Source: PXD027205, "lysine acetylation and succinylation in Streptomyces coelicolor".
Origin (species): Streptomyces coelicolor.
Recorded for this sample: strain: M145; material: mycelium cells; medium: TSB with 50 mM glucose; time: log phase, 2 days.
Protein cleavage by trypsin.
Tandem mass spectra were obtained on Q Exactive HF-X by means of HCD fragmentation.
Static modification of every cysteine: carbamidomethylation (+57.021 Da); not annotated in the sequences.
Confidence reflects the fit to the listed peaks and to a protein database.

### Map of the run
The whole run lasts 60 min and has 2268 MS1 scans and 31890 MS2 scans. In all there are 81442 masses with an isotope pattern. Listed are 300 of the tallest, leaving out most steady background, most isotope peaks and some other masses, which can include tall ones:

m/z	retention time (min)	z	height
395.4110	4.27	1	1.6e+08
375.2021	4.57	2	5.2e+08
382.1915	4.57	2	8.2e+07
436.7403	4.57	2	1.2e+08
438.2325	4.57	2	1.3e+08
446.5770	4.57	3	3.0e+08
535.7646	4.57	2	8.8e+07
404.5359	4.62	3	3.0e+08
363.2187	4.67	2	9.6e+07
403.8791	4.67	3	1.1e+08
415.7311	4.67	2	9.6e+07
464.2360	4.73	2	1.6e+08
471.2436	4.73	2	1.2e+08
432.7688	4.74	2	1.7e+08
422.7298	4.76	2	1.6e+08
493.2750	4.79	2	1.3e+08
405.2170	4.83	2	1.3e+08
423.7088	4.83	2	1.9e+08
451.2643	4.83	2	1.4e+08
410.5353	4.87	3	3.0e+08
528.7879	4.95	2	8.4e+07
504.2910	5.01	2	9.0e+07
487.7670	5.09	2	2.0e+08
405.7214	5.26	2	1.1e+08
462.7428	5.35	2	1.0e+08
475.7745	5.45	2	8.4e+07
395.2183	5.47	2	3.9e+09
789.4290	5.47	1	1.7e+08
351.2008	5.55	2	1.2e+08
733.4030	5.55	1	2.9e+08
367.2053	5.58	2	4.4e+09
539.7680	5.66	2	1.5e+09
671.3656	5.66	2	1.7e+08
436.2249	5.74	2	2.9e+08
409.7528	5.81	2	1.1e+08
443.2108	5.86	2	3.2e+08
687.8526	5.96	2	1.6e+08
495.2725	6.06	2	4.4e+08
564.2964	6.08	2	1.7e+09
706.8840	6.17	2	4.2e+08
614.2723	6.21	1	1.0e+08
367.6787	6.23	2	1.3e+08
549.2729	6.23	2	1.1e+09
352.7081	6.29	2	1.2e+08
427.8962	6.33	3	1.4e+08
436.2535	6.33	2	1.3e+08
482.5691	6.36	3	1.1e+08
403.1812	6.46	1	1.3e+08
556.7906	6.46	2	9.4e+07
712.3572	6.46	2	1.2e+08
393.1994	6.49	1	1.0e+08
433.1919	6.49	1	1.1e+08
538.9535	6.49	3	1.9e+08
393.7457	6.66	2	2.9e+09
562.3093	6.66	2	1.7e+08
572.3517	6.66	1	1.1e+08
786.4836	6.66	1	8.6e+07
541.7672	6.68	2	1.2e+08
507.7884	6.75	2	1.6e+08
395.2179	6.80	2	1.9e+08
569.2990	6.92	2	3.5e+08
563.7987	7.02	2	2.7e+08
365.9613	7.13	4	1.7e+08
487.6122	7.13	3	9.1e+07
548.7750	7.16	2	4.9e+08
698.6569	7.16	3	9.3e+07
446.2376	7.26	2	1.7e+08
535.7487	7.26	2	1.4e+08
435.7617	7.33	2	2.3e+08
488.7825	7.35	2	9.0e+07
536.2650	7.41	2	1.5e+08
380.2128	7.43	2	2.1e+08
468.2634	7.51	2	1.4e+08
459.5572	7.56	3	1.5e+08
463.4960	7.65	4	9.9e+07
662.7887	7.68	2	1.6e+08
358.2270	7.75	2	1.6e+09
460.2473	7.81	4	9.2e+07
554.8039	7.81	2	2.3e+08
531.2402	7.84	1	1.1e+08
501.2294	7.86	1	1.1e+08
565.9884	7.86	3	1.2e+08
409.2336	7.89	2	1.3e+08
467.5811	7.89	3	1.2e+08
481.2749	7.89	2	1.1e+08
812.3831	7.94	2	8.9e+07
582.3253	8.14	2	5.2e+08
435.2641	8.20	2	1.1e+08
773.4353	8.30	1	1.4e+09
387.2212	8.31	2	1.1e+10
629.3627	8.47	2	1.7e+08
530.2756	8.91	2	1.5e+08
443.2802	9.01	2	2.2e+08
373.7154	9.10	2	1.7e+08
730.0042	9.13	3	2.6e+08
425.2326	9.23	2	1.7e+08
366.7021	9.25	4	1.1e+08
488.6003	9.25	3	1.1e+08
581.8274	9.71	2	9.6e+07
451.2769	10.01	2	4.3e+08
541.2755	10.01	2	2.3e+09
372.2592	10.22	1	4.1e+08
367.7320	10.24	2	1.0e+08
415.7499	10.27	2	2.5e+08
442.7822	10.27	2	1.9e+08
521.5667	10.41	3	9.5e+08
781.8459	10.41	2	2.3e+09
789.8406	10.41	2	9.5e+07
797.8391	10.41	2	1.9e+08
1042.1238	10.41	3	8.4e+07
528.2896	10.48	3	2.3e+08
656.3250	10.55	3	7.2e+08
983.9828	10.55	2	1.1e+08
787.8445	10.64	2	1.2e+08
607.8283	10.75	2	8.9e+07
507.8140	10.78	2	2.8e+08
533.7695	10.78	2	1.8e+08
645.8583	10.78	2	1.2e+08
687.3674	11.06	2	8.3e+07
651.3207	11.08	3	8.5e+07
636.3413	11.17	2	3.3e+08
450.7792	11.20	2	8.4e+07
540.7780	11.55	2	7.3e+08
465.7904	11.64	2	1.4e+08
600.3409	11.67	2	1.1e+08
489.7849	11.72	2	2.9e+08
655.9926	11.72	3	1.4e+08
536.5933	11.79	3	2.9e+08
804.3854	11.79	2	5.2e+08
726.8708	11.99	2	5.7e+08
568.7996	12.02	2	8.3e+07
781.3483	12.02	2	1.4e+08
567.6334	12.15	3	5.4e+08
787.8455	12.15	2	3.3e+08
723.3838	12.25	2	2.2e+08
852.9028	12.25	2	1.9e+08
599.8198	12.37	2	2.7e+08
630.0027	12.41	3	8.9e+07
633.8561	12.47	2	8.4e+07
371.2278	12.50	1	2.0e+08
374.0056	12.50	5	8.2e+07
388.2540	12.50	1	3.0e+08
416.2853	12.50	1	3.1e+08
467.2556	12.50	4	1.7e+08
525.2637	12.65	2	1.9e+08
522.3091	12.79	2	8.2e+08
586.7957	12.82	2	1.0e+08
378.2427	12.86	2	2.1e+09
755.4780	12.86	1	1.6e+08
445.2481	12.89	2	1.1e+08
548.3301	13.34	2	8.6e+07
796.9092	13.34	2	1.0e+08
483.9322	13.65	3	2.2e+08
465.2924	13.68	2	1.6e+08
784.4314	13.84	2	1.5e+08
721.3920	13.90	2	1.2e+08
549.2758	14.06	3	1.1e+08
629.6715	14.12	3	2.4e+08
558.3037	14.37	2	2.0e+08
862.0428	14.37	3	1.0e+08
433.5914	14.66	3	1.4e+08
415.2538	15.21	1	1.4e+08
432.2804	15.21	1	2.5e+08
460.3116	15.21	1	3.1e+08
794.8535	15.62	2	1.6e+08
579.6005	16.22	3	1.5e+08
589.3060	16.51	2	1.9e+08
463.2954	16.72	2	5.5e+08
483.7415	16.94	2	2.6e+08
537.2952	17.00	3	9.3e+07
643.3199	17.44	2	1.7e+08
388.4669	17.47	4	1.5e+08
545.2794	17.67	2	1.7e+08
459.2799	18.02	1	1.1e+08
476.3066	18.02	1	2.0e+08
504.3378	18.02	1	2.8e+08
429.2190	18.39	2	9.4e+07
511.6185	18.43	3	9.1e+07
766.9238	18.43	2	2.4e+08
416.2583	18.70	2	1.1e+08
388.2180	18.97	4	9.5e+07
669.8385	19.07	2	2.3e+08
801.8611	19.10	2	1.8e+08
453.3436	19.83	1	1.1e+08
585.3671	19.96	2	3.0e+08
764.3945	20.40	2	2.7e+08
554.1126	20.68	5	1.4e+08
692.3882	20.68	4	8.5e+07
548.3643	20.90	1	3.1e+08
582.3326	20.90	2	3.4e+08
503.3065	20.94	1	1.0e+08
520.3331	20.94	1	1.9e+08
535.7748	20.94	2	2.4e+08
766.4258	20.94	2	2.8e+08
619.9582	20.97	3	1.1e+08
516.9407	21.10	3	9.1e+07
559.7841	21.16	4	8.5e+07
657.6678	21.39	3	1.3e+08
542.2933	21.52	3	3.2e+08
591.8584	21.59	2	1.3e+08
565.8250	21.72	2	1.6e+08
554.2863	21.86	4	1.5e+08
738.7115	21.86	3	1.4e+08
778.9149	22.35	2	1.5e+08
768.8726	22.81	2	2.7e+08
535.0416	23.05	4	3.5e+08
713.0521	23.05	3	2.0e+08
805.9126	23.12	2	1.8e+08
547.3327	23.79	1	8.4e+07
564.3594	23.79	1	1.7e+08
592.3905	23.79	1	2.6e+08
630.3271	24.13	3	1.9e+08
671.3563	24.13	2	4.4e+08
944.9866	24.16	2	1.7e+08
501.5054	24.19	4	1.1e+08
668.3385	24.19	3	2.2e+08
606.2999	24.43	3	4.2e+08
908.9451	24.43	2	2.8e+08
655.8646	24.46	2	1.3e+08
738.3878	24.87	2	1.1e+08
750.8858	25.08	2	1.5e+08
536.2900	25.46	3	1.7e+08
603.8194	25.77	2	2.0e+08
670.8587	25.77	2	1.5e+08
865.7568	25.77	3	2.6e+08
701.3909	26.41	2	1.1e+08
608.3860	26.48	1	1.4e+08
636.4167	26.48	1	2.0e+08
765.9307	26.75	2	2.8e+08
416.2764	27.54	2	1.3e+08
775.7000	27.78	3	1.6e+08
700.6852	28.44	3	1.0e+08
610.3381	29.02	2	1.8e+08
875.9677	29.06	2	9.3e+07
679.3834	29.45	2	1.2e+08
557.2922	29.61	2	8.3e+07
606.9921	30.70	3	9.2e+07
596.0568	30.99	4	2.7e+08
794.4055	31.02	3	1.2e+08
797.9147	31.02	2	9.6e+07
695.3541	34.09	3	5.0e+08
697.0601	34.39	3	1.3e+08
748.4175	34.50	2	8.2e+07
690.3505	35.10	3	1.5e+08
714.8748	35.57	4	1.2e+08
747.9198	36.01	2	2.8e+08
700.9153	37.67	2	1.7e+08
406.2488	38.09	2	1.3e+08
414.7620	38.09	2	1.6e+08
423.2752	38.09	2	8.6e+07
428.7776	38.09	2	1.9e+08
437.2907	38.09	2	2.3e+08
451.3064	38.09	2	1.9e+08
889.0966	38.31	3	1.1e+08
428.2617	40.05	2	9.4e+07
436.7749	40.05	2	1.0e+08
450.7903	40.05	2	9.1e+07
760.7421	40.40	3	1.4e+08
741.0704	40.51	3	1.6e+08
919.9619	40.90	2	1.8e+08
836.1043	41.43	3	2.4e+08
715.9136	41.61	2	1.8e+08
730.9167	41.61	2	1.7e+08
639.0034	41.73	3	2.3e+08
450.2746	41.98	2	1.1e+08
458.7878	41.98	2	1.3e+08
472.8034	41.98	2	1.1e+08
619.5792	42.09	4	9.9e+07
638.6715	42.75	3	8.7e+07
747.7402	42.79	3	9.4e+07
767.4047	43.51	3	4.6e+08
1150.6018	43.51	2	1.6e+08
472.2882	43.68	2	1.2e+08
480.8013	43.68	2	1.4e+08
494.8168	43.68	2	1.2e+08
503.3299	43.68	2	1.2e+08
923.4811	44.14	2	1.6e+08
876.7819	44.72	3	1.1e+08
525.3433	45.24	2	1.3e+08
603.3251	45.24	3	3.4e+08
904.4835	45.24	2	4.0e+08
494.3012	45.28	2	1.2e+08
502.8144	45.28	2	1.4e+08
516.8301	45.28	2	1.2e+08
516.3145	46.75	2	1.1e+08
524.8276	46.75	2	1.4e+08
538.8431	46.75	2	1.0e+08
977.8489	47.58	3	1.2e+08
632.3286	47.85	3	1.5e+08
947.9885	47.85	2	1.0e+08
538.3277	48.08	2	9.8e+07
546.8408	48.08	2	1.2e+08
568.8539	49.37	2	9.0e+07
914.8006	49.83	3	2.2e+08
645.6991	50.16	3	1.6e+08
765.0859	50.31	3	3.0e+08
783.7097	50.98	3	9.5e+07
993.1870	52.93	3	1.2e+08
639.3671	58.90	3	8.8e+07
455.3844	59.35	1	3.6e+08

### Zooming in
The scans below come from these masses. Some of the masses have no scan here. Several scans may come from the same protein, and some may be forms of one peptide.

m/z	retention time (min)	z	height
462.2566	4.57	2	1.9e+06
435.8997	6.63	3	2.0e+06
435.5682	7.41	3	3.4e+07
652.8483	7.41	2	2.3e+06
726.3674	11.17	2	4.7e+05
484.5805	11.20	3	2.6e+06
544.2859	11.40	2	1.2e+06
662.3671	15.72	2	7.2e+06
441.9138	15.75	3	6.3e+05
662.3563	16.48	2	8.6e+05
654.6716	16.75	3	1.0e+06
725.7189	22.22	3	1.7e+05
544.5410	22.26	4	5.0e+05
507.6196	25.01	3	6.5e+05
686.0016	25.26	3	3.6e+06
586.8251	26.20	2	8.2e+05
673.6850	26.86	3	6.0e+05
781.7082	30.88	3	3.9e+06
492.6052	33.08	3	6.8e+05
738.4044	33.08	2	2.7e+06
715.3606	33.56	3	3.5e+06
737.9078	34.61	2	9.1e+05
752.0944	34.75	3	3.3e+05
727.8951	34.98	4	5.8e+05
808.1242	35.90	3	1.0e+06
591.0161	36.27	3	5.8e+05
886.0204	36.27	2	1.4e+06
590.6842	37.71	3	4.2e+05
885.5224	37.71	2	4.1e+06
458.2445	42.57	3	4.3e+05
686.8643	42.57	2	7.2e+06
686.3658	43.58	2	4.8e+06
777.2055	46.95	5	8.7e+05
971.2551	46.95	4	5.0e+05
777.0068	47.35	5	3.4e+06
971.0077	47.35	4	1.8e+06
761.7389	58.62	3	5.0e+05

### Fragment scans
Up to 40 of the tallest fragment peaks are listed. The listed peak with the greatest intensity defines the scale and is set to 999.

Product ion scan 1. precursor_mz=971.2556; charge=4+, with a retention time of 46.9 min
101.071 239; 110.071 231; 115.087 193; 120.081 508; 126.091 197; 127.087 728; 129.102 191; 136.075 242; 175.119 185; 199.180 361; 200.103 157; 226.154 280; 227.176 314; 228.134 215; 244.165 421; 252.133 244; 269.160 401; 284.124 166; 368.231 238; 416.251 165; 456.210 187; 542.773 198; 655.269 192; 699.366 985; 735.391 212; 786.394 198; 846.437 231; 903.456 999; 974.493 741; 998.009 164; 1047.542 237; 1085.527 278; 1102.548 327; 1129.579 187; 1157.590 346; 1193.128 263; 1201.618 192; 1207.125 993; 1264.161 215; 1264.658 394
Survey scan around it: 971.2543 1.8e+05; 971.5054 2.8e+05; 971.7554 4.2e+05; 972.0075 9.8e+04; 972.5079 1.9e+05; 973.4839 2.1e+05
Assignment: LLLDGLADHWSLDGLTHHVYGVPK[Acetyl]VQAGFPADATPK as its M+1 isotope (fairly confident)
Peak annotations:
101.07 immonium Q
110.07 immonium H
120.08 immonium F
126.09 immonium K(ac)-17
129.10 y1-18
136.08 immonium Y
199.18 a2
200.10 int QA
226.15 y2-18
227.18 b2
228.13 int VQ
244.17 y2
284.12 int PAD
416.25 y4
456.21 int PADAT
542.77 y11-18^2+
699.37 y7
846.44 y8
903.46 y9
974.49 y10
998.01 b18^2+
1047.54 b19^2+
1085.53 y11-17
1102.55 y11
1157.59 b21^2+
1201.62 y12
1207.13 b22^2+

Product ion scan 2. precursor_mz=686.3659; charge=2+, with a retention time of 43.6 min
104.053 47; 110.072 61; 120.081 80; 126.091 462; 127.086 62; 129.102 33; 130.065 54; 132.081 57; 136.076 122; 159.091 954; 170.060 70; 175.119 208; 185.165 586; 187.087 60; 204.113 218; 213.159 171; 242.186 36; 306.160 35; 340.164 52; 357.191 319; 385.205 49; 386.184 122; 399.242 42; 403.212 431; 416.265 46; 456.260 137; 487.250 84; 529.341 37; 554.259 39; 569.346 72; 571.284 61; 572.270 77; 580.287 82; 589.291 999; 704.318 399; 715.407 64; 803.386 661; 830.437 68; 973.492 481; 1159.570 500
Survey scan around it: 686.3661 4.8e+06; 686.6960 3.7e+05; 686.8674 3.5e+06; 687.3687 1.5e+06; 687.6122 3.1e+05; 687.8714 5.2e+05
Assignment: LVWK[Acetyl]VDWPMR (confident)
Peak annotations:
104.05 immonium M
126.09 immonium K(ac)-17
159.09 immonium W
175.12 y1
185.17 a2
213.16 b2
306.16 y2
357.19 int WK[Acetyl]
385.21 int K[Acetyl]VD
386.18 y3-17
399.24 b3
403.21 y3
456.26 int VWK[Acetyl]
487.25 y7^2+
569.35 b4
571.28 y8-18^2+
572.27 y4-17
580.29 y8^2+
589.29 y4
704.32 y5
803.39 y6
973.49 y7
1159.57 y8

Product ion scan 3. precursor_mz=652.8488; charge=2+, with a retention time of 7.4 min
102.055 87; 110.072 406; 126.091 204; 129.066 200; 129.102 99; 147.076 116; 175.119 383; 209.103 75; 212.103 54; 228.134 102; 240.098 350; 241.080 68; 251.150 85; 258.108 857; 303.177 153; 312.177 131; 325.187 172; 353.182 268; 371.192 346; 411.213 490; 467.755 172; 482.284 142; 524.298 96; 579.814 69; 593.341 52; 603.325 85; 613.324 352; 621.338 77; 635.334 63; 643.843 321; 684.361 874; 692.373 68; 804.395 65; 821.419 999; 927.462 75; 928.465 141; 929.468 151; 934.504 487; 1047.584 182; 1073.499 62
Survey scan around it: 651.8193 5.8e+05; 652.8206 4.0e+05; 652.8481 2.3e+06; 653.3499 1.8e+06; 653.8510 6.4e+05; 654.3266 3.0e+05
Assignment: EQILHAMK[Acetyl]HR (confident)
Peak annotations:
102.06 a1
110.07 immonium H
126.09 immonium K(ac)-17
175.12 y1
209.10 int HA
240.10 b2-18
241.08 b2-17
251.15 int LH
258.11 b2
312.18 y2
353.18 b3-18
371.19 b3
411.21 y6^2+
467.76 y7^2+
482.28 y3
524.30 y8^2+
579.81 y9-17^2+
593.34 a5
603.33 b5-18
613.32 y4
621.34 b5
643.84 p-18^2+
684.36 y5
692.37 b6
804.40 y6-17
821.42 y6
934.50 y7
1047.58 y8

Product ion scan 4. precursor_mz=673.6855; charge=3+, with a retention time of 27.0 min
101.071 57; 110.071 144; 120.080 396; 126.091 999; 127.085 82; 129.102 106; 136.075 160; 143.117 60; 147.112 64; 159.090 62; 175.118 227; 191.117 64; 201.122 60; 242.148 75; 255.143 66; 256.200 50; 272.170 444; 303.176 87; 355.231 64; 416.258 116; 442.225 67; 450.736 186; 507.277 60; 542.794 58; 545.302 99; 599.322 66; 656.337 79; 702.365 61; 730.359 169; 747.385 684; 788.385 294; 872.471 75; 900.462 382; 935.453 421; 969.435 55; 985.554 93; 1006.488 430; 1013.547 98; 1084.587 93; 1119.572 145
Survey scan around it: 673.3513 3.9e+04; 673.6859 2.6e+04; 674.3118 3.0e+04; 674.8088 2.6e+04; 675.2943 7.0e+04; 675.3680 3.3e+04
Assignment: RPNQSFK[Acetyl]IAFDQEIQR (confident)
Peak annotations:
101.07 immonium Q
120.08 immonium F
126.09 immonium K(ac)-17
143.12 immonium K(ac)
175.12 y1
242.15 int IQ
303.18 y2
355.23 int K[Acetyl]IA
416.26 y3
442.23 b7-17^2+
450.74 b7^2+
507.28 b8^2+
542.79 b9^2+
545.30 y4
656.34 y5-17
702.37 a6
730.36 b6
788.39 y6
872.47 a7
900.46 b7
935.45 y7
985.55 a8
1006.49 y8
1013.55 b8
1084.59 b9
1119.57 y9

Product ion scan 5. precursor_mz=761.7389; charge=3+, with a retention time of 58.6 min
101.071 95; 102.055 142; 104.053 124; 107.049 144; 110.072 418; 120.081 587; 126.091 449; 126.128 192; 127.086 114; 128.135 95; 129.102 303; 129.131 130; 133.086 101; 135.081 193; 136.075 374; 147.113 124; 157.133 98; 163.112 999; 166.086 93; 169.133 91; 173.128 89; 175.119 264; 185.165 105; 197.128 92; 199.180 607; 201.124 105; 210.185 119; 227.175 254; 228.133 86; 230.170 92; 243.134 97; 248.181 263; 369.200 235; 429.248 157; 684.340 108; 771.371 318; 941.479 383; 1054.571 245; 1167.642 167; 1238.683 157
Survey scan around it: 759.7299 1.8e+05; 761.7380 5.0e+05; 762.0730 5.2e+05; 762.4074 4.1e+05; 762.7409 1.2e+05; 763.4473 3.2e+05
Assignment: LLENFDEALALIK[Acetyl]SSLDGHR (fairly confident)
Peak annotations:
102.06 immonium E
110.07 immonium H
120.08 immonium F
126.09 immonium K(ac)-17
173.13 int SL-28
175.12 y1
199.18 a2
201.12 int SL
227.18 b2
243.13 int LE
369.20 y3
684.34 y6
771.37 y7
941.48 y8
1054.57 y9
1167.64 y10
1238.68 y11

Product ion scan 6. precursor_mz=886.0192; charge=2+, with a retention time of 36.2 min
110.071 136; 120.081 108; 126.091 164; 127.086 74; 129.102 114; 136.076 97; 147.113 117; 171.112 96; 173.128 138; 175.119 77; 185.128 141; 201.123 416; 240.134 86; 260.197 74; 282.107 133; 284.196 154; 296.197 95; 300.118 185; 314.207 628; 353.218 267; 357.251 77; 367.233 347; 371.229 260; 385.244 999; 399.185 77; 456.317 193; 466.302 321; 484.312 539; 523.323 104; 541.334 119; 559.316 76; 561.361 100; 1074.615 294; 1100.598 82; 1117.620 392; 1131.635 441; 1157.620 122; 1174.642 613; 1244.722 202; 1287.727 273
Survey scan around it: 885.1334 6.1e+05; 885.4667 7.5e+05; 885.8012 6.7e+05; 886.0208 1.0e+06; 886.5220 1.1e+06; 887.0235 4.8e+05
Assignment: SLIAVIGPSGSGK[Carbamyl]STLLK (fairly confident)
Peak annotations:
129.10 y1-18
147.11 y1
171.11 int AV
173.13 a2
185.13 int IA
201.12 b2
260.20 y2
284.20 int IAV
296.20 b3-18
314.21 b3
357.25 a4
367.23 b4-18
385.24 b4
456.32 y4-18
466.30 b5-18
484.31 b5
559.32 y11^2+
561.36 y5
1100.60 y11-17
1117.62 y11
1157.62 y12-17
1174.64 y12
1287.73 y13

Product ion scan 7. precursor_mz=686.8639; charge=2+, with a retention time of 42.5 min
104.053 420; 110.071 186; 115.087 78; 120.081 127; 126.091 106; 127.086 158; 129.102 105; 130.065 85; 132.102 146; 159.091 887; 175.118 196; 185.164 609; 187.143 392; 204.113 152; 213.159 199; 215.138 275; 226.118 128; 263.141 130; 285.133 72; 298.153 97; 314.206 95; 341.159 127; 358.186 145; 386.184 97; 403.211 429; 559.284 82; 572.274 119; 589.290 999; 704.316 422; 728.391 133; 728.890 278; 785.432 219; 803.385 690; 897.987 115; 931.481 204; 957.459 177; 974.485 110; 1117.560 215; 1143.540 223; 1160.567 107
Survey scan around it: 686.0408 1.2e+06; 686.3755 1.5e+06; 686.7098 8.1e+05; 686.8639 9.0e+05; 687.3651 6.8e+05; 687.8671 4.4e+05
Against scan 2, this peptide measures about 1.00 Da heavier. Shared peaks include scan 2's b2, y1, y3, y4, y5 and y6. Moved by the same mass: scan 2's y7 to 974.49, y8 to 1160.57.
Assignment: LVWK[Carbamyl]VDWPMR (fairly confident)
Peak annotations:
104.05 immonium M
159.09 immonium W
175.12 y1
185.16 a2
213.16 b2
358.19 int WK[Carbamyl]
386.18 y3-17
403.21 y3
589.29 y4
704.32 y5
803.39 y6
957.46 y7-17
974.49 y7
1143.54 y8-17
1160.57 y8

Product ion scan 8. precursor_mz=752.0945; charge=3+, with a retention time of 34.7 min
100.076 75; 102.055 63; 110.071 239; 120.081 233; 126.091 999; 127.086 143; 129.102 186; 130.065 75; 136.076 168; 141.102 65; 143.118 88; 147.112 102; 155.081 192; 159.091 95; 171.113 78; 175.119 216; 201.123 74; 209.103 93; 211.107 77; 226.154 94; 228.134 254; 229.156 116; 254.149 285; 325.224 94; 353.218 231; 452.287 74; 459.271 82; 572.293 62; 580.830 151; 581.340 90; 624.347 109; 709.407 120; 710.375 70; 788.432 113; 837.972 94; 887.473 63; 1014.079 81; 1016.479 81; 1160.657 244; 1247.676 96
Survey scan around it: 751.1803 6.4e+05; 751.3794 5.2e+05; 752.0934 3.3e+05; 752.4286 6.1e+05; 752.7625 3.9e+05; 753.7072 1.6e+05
Assignment: GK[Acetyl]PGVVVASGLSPSGPIHLGNLR (fairly confident)
Peak annotations:
110.07 immonium H
126.09 immonium K(ac)-17
143.12 immonium K(ac)
175.12 y1
211.11 b2-17
228.13 b2
254.15 int PGV
353.22 int PGVV
452.29 int PGVVV
459.27 y4
580.83 y11^2+
624.35 y12^2+
709.41 y6
788.43 y16^2+
837.97 y17^2+
1014.08 y21^2+
1160.66 y11
1247.68 y12

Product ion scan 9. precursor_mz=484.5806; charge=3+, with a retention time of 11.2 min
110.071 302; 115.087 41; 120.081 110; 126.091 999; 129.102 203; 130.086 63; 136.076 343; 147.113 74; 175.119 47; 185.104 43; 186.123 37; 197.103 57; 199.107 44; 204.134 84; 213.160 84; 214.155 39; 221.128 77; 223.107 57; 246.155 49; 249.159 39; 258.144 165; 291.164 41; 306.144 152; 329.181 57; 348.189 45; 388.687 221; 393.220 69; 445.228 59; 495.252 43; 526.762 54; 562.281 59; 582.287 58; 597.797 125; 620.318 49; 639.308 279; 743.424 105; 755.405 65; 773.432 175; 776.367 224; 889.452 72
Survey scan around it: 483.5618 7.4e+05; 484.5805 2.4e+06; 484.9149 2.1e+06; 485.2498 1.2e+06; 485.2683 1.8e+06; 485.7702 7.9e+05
Assignment: SK[Acetyl]AAYLHGSFGSGK (confident)
Peak annotations:
110.07 immonium H
120.08 immonium F
126.09 immonium K(ac)-17
129.10 y1-18
130.09 y1-17
136.08 immonium Y
147.11 y1
186.12 y2-18
204.13 y2
258.14 b2
291.16 y3
306.14 int AAY
329.18 b3
348.19 y4
388.69 y8^2+
445.23 y9^2+
495.25 y5
526.76 y10^2+
562.28 y11^2+
582.29 y6
597.80 y12^2+
639.31 y7
776.37 y8
889.45 y9

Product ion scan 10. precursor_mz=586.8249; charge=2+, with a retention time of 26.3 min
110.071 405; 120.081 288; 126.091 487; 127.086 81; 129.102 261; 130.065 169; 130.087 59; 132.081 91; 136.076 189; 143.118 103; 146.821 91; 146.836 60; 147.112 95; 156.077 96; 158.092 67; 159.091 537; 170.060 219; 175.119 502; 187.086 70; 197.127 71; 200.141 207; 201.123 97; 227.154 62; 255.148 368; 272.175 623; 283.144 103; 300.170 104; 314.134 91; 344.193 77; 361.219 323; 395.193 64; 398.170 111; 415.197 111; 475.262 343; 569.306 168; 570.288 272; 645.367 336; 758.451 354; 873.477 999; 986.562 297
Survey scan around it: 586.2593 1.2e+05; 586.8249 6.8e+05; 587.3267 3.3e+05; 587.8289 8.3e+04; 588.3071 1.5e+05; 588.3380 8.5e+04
Assignment: WLDLK[Acetyl]GSGVR (confident)
Peak annotations:
126.09 immonium K(ac)-17
143.12 immonium K(ac)
158.09 y1-17
159.09 immonium W
175.12 y1
272.18 a2
300.17 b2
415.20 b3
475.26 y5
645.37 y6
758.45 y7
873.48 y8
986.56 y9

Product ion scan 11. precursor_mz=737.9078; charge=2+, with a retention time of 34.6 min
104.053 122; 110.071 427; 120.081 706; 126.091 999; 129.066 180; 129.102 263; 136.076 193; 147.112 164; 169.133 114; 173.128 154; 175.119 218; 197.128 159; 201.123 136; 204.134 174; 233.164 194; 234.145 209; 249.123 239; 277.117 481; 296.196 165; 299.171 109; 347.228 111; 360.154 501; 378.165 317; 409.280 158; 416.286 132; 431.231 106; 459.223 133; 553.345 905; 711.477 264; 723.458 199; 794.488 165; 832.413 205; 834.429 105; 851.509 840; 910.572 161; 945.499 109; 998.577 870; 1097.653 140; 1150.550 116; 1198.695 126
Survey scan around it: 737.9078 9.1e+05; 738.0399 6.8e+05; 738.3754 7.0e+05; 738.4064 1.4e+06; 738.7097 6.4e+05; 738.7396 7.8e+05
Assignment: FETVFGAK[Acetyl]PPALR (confident)
Peak annotations:
120.08 immonium F
126.09 immonium K(ac)-17
129.07 int GA
173.13 int TV-28
175.12 y1
201.12 int TV
249.12 a2
277.12 b2
299.17 int GAK[Acetyl]
360.15 b3-18
378.17 b3
459.22 b4-18
553.35 y5
794.49 y7
851.51 y8
998.58 y9
1097.65 y10
1198.70 y11

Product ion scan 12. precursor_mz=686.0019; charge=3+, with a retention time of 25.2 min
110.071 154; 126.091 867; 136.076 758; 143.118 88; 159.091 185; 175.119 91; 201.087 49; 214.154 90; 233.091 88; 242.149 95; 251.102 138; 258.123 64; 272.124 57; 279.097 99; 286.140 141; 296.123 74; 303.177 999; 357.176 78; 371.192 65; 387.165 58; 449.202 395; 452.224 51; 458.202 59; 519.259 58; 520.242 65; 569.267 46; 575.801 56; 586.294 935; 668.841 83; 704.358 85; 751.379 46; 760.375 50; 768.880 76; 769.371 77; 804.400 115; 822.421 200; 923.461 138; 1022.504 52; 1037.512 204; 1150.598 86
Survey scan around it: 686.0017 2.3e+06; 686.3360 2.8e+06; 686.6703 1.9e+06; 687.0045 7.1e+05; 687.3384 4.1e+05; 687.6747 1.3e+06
Assignment: YDK[Acetyl]AEAWINTHVPADQR (confident)
Peak annotations:
110.07 immonium H
126.09 immonium K(ac)-17
136.08 immonium Y
143.12 immonium K(ac)
159.09 immonium W
175.12 y1
201.09 int AE
214.15 int K[Acetyl]A-28
242.15 int K[Acetyl]A
251.10 a2
258.12 int AW
272.12 int AEA
279.10 b2
286.14 int DK[Acetyl]
303.18 y2
357.18 int DK[Acetyl]A
371.19 int K[Acetyl]AE
387.17 int EAW
449.20 b3
452.22 int NTHV
458.20 int AEAW
519.26 y9^2+
520.24 b4
569.27 y5-17
575.80 y10^2+
586.29 y5
668.84 y11^2+
704.36 y12^2+
768.88 y13^2+
804.40 y14^2+
822.42 y7
923.46 y8
1037.51 y9
1150.60 y10

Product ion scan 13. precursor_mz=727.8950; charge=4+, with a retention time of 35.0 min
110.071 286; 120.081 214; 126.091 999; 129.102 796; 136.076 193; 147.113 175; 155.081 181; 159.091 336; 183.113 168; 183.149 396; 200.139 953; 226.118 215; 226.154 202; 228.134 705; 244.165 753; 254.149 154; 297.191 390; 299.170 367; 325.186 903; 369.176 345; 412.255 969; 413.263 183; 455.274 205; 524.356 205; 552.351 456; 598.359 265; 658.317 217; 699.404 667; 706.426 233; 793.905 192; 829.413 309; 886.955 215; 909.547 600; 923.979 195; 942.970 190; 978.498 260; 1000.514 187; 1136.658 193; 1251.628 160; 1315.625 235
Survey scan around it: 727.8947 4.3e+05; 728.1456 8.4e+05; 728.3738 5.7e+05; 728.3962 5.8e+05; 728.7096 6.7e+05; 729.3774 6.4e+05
Assignment: KVPAGVPGVDESWAEHIGK[Acetyl]PLTSVPAPK (fairly confident)
Peak annotations:
110.07 immonium H
126.09 immonium K(ac)-17
129.10 y1-18
147.11 y1
159.09 immonium W
226.12 int PAG
226.15 y2-18
228.13 int AGV
244.17 y2
254.15 int GVP
297.19 y3-18
325.19 int GK[Acetyl]P
369.18 int PGVD
412.26 y4
455.27 y9^2+
524.36 a6
552.35 b6
598.36 y6
699.40 y7
706.43 b8
886.96 b17^2+
909.55 y9
1000.51 b19^2+
1136.66 y11

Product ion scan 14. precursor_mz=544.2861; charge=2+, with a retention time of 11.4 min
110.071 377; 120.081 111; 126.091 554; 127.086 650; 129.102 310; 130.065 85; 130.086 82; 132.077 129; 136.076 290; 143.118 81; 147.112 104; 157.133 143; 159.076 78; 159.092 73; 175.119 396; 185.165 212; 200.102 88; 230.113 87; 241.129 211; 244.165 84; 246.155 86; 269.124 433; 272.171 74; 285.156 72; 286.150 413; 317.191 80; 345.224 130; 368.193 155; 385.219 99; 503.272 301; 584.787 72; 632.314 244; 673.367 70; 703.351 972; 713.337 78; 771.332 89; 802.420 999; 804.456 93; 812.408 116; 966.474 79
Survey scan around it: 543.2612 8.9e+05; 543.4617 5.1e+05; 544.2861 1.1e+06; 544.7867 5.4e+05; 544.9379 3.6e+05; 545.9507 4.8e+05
Assignment: NK[Acetyl]VAEWAAR as its M+1 isotope (fairly confident)
Peak annotations:
126.09 immonium K(ac)-17
143.12 immonium K(ac)
159.09 immonium W
175.12 y1
246.16 y2
285.16 b2
317.19 y3
503.27 y4
632.31 y5
703.35 y6
802.42 y7

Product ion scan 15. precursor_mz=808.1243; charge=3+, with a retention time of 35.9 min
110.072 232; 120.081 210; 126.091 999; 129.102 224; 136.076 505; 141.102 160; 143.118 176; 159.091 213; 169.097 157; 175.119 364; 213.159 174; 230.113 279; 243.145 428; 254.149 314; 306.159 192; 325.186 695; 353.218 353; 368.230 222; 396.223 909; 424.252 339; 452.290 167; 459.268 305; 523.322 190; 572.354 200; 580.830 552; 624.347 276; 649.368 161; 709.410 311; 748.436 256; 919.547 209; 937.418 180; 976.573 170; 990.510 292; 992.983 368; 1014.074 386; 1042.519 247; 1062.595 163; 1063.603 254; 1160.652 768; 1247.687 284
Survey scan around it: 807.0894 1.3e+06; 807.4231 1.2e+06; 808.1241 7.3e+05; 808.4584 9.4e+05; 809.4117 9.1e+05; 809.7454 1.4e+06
Compared with scan 8, this peptide measures about 168.09 Da heavier. Recurring here: that scan's y1, y4, y6, y11, y11^2+, y12, y12^2+ and y21^2+. Moved by the same mass: scan 8's b2 to 396.22 (b4 here).
Assignment: APGK[Acetyl]PGVVVASGLSPSGPIHLGNLR (confident)
Peak annotations:
110.07 immonium H
126.09 immonium K(ac)-17
141.10 a2
143.12 immonium K(ac)
169.10 b2
175.12 y1
254.15 int PGV
325.19 b7^2+
353.22 int PGVV
368.23 a4
396.22 b4
424.25 b9^2+
452.29 int PGVVV
459.27 y4
523.32 int PGVVVA
572.35 y5
580.83 y11^2+
624.35 y12^2+
649.37 b7
709.41 y6
748.44 b8
919.55 y8
976.57 y9
1014.07 y21^2+
1062.60 b12
1063.60 y10
1160.65 y11
1247.69 y12

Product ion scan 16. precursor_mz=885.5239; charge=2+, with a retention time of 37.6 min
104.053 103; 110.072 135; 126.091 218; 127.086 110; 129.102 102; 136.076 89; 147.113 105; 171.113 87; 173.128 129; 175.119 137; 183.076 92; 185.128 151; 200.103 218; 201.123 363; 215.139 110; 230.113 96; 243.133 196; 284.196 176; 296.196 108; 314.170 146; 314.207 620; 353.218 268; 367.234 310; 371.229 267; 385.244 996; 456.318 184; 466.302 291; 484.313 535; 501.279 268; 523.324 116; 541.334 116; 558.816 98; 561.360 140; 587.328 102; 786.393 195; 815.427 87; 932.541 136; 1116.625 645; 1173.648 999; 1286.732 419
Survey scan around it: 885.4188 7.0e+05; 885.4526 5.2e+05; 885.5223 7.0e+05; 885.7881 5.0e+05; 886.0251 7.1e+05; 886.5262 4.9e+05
Relative to scan 6, the neutral mass is about 0.99 Da lighter. Shared peaks include scan 6's b2, b3, b4, b5, y1 and y5. Moved by the same mass, divided by the ion's charge: that scan's y11 to 1116.63, y11^2+ to 558.82, y12 to 1173.65, y13 to 1286.73.
Assignment: SLIAVIGPSGSGK[Acetyl]STLLK (confident)
Peak annotations:
126.09 immonium K(ac)-17
129.10 y1-18
147.11 y1
171.11 int AV
173.13 a2
185.13 int IA
201.12 b2
215.14 int TL
284.20 int IAV
296.20 b3-18
314.21 b3
367.23 b4-18
385.24 b4
456.32 y4-18
466.30 b5-18
484.31 b5
558.82 y11^2+
561.36 y5
587.33 y12^2+
932.54 y9
1116.63 y11
1173.65 y12
1286.73 y13

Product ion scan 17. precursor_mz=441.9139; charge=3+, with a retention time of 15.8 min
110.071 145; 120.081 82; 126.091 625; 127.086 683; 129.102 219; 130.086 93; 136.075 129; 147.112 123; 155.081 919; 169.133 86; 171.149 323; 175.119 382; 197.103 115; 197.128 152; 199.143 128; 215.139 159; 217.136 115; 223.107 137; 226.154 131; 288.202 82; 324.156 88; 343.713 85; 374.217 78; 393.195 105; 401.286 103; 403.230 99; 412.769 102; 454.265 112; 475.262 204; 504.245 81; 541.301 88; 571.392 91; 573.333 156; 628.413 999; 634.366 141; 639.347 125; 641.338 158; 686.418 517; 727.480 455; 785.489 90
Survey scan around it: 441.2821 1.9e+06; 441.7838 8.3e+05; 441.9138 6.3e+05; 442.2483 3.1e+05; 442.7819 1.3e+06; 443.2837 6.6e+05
Assignment: ELPPEIK[Acetyl]TAQR (fairly confident)
Peak annotations:
126.09 immonium K(ac)-17
175.12 y1
215.14 a2
374.22 y3
475.26 y4
541.30 y9^2+

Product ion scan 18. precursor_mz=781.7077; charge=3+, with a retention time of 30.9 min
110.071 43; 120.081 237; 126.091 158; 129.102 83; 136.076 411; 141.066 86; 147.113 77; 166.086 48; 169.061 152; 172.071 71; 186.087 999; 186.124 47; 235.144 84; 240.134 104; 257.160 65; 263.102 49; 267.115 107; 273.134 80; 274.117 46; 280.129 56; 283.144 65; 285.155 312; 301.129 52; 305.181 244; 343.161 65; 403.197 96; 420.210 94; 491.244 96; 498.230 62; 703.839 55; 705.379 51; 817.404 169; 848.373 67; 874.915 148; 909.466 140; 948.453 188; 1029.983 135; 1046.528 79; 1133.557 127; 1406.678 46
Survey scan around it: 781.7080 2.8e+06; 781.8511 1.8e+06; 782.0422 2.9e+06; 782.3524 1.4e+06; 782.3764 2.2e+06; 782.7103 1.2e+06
Assignment: no reliable match

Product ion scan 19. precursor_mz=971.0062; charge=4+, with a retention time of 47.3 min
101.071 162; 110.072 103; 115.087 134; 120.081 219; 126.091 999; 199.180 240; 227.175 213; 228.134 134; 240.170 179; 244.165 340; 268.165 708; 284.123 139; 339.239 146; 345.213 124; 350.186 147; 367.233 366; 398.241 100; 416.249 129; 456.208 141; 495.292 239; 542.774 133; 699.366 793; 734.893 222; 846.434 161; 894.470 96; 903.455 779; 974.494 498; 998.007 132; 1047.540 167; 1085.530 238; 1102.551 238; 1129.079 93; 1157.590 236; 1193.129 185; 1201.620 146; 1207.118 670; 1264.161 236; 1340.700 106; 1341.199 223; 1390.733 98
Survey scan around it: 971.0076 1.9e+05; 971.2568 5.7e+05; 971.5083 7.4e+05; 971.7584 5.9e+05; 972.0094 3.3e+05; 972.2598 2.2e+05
Assignment: LLLDGLADHWSLDGLTHHVYGVPK[Acetyl]VQAGFPADATPK (fairly confident)
Peak annotations:
101.07 immonium Q
110.07 immonium H
120.08 immonium F
126.09 immonium K(ac)-17
199.18 a2
227.18 b2
228.13 int VQ
240.17 int PK[Acetyl]-28
244.17 y2
268.17 int PK[Acetyl]
284.12 int PAD
345.21 y3
350.19 y7^2+
367.23 int VPK[Acetyl]
398.24 y4-18
416.25 y4
456.21 int PADAT
495.29 int PK[Acetyl]VQ
542.77 y11-18^2+
699.37 y7
734.89 y14^2+
846.43 y8
894.47 y17^2+
903.46 y9
974.49 y10
998.01 b18^2+
1047.54 b19^2+
1085.53 y11-17
1102.55 y11
1129.08 b20^2+
1157.59 b21^2+
1201.62 y12
1207.12 b22^2+
1340.70 b24^2+
1341.20 b24^2+ M+1

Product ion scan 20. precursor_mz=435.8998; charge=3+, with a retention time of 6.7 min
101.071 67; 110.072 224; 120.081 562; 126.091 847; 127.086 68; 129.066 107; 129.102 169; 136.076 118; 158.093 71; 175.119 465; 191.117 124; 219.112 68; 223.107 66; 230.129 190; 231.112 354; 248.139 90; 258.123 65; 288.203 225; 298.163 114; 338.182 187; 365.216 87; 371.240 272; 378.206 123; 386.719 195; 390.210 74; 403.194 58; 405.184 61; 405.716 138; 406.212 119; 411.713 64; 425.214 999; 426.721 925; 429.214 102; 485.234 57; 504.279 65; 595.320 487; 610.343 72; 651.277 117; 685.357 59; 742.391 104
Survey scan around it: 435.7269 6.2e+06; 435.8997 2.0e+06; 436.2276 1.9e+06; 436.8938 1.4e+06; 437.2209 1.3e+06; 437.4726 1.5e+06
Assignment: no confident match

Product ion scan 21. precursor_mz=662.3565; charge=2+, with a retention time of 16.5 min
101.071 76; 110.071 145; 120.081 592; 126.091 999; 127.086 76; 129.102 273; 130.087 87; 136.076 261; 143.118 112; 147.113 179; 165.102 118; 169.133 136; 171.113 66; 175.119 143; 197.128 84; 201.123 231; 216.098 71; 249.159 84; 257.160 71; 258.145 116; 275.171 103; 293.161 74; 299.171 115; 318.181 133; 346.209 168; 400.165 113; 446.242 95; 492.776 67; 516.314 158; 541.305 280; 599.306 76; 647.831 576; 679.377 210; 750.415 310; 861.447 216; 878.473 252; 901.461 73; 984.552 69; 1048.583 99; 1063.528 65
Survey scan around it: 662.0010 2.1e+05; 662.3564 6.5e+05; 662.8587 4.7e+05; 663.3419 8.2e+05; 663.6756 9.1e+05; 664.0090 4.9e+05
Assignment: GAFK[Acetyl]QAYGLAQK (confident)
Peak annotations:
101.07 a2
120.08 immonium F
126.09 immonium K(ac)-17
129.10 y1-18
130.09 y1-17
136.08 immonium Y
143.12 immonium K(ac)
147.11 y1
171.11 int GL
257.16 y2-18
258.15 y2-17
275.17 y2
299.17 int K[Acetyl]Q
318.18 int FK[Acetyl]
346.21 y3
446.24 b4
516.31 y5
679.38 y6
750.42 y7
861.45 y8-17
878.47 y8
1048.58 y9

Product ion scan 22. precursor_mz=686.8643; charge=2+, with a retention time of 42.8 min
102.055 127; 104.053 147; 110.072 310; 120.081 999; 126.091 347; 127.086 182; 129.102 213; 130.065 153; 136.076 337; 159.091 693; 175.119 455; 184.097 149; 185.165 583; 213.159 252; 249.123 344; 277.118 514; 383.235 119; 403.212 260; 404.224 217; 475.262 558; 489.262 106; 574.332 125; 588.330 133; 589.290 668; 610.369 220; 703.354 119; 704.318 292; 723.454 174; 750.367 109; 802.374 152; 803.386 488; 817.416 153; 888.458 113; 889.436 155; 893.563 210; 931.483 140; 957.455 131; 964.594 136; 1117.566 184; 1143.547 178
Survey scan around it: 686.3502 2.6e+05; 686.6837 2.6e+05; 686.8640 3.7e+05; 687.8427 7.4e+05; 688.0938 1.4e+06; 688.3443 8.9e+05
Assignment: LVWK[Acetyl]VDWPMR as its M+1 isotope (confident)
Peak annotations:
104.05 immonium M
126.09 immonium K(ac)-17
159.09 immonium W
175.12 y1
185.17 a2
213.16 b2
403.21 y3
589.29 y4
704.32 y5
803.39 y6

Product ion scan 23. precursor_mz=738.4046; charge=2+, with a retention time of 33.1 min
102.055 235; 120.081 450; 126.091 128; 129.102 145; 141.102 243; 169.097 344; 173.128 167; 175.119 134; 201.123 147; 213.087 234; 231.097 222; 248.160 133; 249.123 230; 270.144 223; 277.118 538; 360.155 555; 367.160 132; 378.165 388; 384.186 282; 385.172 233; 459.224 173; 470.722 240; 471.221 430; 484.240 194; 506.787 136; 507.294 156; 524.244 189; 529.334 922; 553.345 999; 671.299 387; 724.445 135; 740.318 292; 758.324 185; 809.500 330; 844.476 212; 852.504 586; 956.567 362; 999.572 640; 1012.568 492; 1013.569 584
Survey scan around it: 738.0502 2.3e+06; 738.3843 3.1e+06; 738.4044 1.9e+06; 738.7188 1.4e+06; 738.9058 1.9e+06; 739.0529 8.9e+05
Compared with scan 11, this peptide measures about 0.99 Da heavier. Recurring here: scan 11's b2, b3, y1 and y5. Shifted by that mass: that scan's y8 to 852.50, y9 to 999.57.
Assignment: FETVFGAK[Carbamyl]PPALR (fairly confident)
Peak annotations:
102.06 immonium E
120.08 immonium F
175.12 y1
249.12 a2
277.12 b2
360.16 b3-18
378.17 b3
459.22 b4-18
553.35 y5
724.45 y6
852.50 y8
999.57 y9

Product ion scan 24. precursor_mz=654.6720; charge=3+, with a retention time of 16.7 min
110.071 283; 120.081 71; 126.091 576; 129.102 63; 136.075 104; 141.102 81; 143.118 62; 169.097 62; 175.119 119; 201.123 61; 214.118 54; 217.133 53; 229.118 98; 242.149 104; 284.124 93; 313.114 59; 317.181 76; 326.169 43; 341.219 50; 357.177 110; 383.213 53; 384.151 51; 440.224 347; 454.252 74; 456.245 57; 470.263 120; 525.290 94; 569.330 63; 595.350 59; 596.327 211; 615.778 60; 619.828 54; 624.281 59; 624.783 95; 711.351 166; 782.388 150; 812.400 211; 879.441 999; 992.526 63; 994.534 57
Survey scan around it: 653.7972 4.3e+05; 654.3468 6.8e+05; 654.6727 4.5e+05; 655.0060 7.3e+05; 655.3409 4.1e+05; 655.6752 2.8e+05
Assignment: LDAK[Acetyl]VADGSALPADAAAHAR (confident)
Peak annotations:
110.07 immonium H
126.09 immonium K(ac)-17
141.10 int PA-28
143.12 immonium K(ac)
169.10 int PA
175.12 y1
201.12 a2
214.12 int AAA
229.12 b2
242.15 int AK[Acetyl]
284.12 int PAD
341.22 int AK[Acetyl]V
357.18 int DAK[Acetyl]
383.21 y3
440.22 y9^2+
454.25 y4
456.25 int DAK[Acetyl]V
470.26 b4
525.29 y5
569.33 b5
596.33 y6
711.35 y7
782.39 y8
879.44 y9
992.53 y10

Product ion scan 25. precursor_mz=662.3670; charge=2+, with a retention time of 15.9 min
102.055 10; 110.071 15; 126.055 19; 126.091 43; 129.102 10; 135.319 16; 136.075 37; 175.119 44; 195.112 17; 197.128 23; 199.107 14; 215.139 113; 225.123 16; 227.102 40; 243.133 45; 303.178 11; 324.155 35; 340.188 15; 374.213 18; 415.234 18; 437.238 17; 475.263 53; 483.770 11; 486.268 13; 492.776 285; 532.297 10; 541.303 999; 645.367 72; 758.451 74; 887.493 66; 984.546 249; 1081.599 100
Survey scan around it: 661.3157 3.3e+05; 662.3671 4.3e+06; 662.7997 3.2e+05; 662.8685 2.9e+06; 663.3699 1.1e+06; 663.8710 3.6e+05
Same neutral mass as scan 17, at another charge and at about the same time. Recurring here: scan 17's y1, y3, y4 and y9^2+.
Assignment: ELPPEIK[Acetyl]TAQR (confident)
Peak annotations:
102.06 a1
126.09 immonium K(ac)-17
175.12 y1
195.11 int PP
199.11 int PE-28
215.14 a2
225.12 b2-18
227.10 int PE
243.13 b2
303.18 y2
324.16 int PPE
340.19 b3
374.21 y3
437.24 b4
475.26 y4
483.77 y8-18^2+
492.78 y8^2+
532.30 y9-18^2+
541.30 y9^2+
645.37 y5
758.45 y6
887.49 y7
984.55 y8
1081.60 y9

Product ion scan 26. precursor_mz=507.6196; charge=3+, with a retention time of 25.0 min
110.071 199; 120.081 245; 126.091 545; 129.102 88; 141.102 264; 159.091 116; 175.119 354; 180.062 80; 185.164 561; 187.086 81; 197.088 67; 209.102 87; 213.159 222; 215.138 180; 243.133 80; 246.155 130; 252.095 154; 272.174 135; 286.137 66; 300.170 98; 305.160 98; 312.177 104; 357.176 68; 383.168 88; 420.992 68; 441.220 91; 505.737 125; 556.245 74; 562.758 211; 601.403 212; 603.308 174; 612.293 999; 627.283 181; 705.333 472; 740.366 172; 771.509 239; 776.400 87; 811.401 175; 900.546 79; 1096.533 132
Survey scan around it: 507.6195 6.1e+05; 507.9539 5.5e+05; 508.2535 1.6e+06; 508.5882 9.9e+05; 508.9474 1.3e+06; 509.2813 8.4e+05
Assignment: LVVIDK[Acetyl]ALADEHR (confident)
Peak annotations:
110.07 immonium H
126.09 immonium K(ac)-17
175.12 y1
185.16 a2
213.16 b2
312.18 y2
357.18 int DK[Acetyl]A
441.22 y3
556.25 y4
627.28 y5
740.37 y6
811.40 y7
1096.53 y9

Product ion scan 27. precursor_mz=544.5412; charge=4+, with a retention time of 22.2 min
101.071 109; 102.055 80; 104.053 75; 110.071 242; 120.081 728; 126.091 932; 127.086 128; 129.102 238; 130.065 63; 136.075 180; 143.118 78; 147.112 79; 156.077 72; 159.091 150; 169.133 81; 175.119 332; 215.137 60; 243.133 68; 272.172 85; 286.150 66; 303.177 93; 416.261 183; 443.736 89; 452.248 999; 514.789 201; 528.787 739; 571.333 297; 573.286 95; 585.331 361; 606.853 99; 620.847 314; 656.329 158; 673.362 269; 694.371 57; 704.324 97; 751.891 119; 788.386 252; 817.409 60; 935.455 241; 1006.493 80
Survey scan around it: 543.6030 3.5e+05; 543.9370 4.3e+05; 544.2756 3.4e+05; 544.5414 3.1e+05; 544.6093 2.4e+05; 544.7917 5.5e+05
Compared with scan 4, this peptide measures about 156.10 Da heavier. Recurring here: scan 4's y1, y2, y3, y6, y7 and y8. Shifted by that mass, divided by the ion's charge: scan 4's b7^2+ to 528.79 (b8^2+ here), b8^2+ to 585.33 (b9^2+ here), b9^2+ to 620.85 (b10^2+ here).
Assignment: RRPNQSFK[Acetyl]IAFDQEIQR (confident)
Peak annotations:
101.07 immonium Q
102.06 immonium E
120.08 immonium F
126.09 immonium K(ac)-17
143.12 immonium K(ac)
175.12 y1
215.14 int EI-28
243.13 int EI
286.15 y2-17
303.18 y2
416.26 y3
443.74 b7^2+
528.79 b8^2+
585.33 b9^2+
620.85 b10^2+
656.33 y5-17
673.36 y5
751.89 b12^2+
788.39 y6
935.46 y7
1006.49 y8

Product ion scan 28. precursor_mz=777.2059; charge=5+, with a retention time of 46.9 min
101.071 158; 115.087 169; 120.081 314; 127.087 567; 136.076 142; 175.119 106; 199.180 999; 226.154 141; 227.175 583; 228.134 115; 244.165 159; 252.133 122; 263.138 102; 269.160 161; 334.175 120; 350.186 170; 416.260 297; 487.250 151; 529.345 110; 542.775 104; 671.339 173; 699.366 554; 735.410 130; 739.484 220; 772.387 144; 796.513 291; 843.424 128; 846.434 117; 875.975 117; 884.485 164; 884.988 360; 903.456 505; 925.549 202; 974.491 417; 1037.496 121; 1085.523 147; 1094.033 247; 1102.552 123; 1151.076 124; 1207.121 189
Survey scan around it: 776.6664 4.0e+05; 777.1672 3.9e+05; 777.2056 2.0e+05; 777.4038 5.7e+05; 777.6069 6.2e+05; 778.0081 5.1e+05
Assignment: LLLDGLADHWSLDGLTHHVYGVPK[Acetyl]VQAGFPADATPK as its M+1 isotope (tentative)
Peak annotations:
101.07 immonium Q
120.08 immonium F
136.08 immonium Y
199.18 a2
226.15 y2-18
227.18 b2
228.13 int VQ
244.17 y2
263.14 int VY
350.19 y7^2+
542.78 y11-18^2+
699.37 y7
846.43 y8
903.46 y9
974.49 y10
1085.52 y11-17
1102.55 y11
1207.12 b22^2+

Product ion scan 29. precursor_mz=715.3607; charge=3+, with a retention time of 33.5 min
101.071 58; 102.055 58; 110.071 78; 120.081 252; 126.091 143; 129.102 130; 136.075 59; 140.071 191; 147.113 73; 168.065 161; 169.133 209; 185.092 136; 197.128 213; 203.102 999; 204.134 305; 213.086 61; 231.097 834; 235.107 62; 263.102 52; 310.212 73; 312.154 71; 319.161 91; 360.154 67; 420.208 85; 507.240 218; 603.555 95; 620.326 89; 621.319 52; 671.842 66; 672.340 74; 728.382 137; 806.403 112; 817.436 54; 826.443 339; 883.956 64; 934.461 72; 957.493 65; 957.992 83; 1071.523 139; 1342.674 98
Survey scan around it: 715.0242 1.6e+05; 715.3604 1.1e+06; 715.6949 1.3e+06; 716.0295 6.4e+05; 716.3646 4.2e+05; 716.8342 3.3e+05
Assignment: TEFDPVLTK[Acetyl]HQWLSTDGK (confident)
Peak annotations:
101.07 immonium Q
102.06 immonium E
110.07 immonium H
120.08 immonium F
126.09 immonium K(ac)-17
129.10 y1-18
147.11 y1
169.13 int PV-28
197.13 int PV
203.10 a2
204.13 y2
213.09 b2-18
231.10 b2
235.11 int FD-28
263.10 int FD
310.21 int PVL
312.15 int DPV
319.16 y3
360.15 b3-18
420.21 y4
507.24 y5
620.33 y6
621.32 y10^2+
671.84 y11^2+
672.34 y11^2+ M+1
728.38 y12^2+
806.40 y7
817.44 y14-18^2+
826.44 y14^2+
883.96 y15^2+
934.46 y8
957.49 y16^2+
957.99 y16^2+ M+1
1071.52 y9
1342.67 y11

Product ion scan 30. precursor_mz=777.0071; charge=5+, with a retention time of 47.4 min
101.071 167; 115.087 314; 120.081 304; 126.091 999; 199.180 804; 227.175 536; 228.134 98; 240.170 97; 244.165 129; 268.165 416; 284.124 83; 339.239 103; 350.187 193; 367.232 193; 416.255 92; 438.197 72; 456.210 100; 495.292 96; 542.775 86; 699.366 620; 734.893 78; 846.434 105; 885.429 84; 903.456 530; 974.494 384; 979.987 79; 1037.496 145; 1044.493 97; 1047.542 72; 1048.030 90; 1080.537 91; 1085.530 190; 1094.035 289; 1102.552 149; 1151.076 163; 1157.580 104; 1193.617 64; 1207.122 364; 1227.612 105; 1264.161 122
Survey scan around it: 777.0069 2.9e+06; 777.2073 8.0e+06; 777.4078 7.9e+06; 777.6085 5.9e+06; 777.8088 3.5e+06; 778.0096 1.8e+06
The same neutral mass as scan 19, at another charge and at about the same time. Recurring here: scan 19's y2, y7, y7^2+, y8, y9, y10, y11 and y14^2+.
Assignment: LLLDGLADHWSLDGLTHHVYGVPK[Acetyl]VQAGFPADATPK (fairly confident)
Peak annotations:
101.07 immonium Q
120.08 immonium F
126.09 immonium K(ac)-17
199.18 a2
227.18 b2
228.13 int VQ
240.17 int PK[Acetyl]-28
244.17 y2
268.17 int PK[Acetyl]
284.12 int PAD
350.19 y7^2+
367.23 int VPK[Acetyl]
456.21 int PADAT
495.29 int PK[Acetyl]VQ
542.78 y11-18^2+
699.37 y7
734.89 y14^2+
846.43 y8
903.46 y9
974.49 y10
1047.54 b19^2+
1085.53 y11-17
1102.55 y11
1157.58 b21^2+
1207.12 b22^2+

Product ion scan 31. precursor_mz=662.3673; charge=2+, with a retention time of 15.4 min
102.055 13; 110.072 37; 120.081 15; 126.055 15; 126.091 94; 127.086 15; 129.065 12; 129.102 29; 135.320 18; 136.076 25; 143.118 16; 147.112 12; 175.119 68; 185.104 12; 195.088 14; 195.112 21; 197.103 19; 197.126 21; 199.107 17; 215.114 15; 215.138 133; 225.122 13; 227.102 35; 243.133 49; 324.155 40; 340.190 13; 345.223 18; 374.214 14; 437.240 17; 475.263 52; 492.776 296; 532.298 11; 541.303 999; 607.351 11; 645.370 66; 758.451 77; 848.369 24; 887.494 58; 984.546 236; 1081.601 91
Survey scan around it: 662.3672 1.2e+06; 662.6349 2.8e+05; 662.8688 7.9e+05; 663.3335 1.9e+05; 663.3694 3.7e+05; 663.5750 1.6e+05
The same neutral mass as scan 17, in a different charge state and at about the same time. The peaks in common include that scan's y1, y3, y4 and y9^2+.
Assignment: ELPPEIK[Acetyl]TAQR (confident)
Peak annotations:
102.06 a1
126.09 immonium K(ac)-17
143.12 immonium K(ac)
175.12 y1
195.11 int PP
199.11 int PE-28
215.14 a2
225.12 b2-18
227.10 int PE
243.13 b2
324.16 int PPE
340.19 b3
374.21 y3
437.24 b4
475.26 y4
492.78 y8^2+
532.30 y9-18^2+
541.30 y9^2+
645.37 y5
758.45 y6
887.49 y7
984.55 y8
1081.60 y9

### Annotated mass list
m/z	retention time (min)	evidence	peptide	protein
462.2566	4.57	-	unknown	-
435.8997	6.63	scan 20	unknown	-
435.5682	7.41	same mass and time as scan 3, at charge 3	EQILHAMK[Acetyl]HR	lysS
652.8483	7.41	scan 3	EQILHAMK[Acetyl]HR	lysS
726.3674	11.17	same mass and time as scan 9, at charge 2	SK[Acetyl]AAYLHGSFGSGK	pglY
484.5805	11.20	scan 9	SK[Acetyl]AAYLHGSFGSGK	pglY
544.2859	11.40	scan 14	NK[Acetyl]VAEWAAR as its M+1 isotope	pglY
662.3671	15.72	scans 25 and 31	ELPPEIK[Acetyl]TAQR	lysS
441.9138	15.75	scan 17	ELPPEIK[Acetyl]TAQR	lysS
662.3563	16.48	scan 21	GAFK[Acetyl]QAYGLAQK	pglY
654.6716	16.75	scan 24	LDAK[Acetyl]VADGSALPADAAAHAR	lysS
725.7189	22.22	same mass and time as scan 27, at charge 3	RRPNQSFK[Acetyl]IAFDQEIQR	lysS
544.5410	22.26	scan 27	RRPNQSFK[Acetyl]IAFDQEIQR	lysS
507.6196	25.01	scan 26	LVVIDK[Acetyl]ALADEHR	pglY
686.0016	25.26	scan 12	YDK[Acetyl]AEAWINTHVPADQR	lysS
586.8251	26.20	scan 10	WLDLK[Acetyl]GSGVR	Uncharacterized protein (O69849)
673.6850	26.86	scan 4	RPNQSFK[Acetyl]IAFDQEIQR	lysS
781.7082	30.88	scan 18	unknown	-
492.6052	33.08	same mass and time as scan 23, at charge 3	FETVFGAK[Carbamyl]PPALR	pglY
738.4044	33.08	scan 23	FETVFGAK[Carbamyl]PPALR	pglY
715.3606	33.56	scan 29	TEFDPVLTK[Acetyl]HQWLSTDGK	pglY
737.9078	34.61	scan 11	FETVFGAK[Acetyl]PPALR	pglY
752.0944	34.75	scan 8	GK[Acetyl]PGVVVASGLSPSGPIHLGNLR	lysS
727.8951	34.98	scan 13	KVPAGVPGVDESWAEHIGK[Acetyl]PLTSVPAPK	lysS
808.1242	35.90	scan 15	APGK[Acetyl]PGVVVASGLSPSGPIHLGNLR	lysS
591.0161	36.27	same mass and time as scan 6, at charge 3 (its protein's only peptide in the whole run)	SLIAVIGPSGSGK[Carbamyl]STLLK	ABC transporter ATP-binding protein (Q9AJX1) (rests on one peptide)
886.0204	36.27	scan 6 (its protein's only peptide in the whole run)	SLIAVIGPSGSGK[Carbamyl]STLLK	ABC transporter ATP-binding protein (Q9AJX1) (rests on one peptide)
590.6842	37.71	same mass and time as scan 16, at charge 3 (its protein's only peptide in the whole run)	SLIAVIGPSGSGK[Acetyl]STLLK	ABC transporter ATP-binding protein (Q9AJX1) (rests on one peptide)
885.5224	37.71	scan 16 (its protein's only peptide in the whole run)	SLIAVIGPSGSGK[Acetyl]STLLK	ABC transporter ATP-binding protein (Q9AJX1) (rests on one peptide)
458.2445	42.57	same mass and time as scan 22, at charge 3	LVWK[Acetyl]VDWPMR as its M+1 isotope	lysS
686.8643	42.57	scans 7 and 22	LVWK[Acetyl]VDWPMR as its M+1 isotope	lysS
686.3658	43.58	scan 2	LVWK[Acetyl]VDWPMR	lysS
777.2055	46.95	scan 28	LLLDGLADHWSLDGLTHHVYGVPK[Acetyl]VQAGFPADATPK as its M+1 isotope (uncertain)	lysS, if the peptide is right
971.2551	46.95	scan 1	LLLDGLADHWSLDGLTHHVYGVPK[Acetyl]VQAGFPADATPK as its M+1 isotope	lysS
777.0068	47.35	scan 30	LLLDGLADHWSLDGLTHHVYGVPK[Acetyl]VQAGFPADATPK	lysS
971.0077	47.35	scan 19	LLLDGLADHWSLDGLTHHVYGVPK[Acetyl]VQAGFPADATPK	lysS
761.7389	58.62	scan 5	LLENFDEALALIK[Acetyl]SSLDGHR	pglY

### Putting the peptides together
- Scans 1, 2, 3, 4, 7, 8, 12, 13, 15, 17, 19, 22, 24, 25, 27, 30 and 31: 11 peptides of Lysine--tRNA ligase (lysS, Q9X895). These scans cover residues 29-53, 86-113, 155-164, 264-273, 355-371, 379-398, 456-472 and 497-543 of its 580 residues. Scan 28 may belong here too.
- Scans 5, 9, 11, 14, 21, 23, 26 and 29: 7 peptides of ATPase PglY (pglY, O86682). These scans cover residues 48-81, 102-119, 600-608, 763-775, 809-820 and 1031-1043 of its 1294 residues.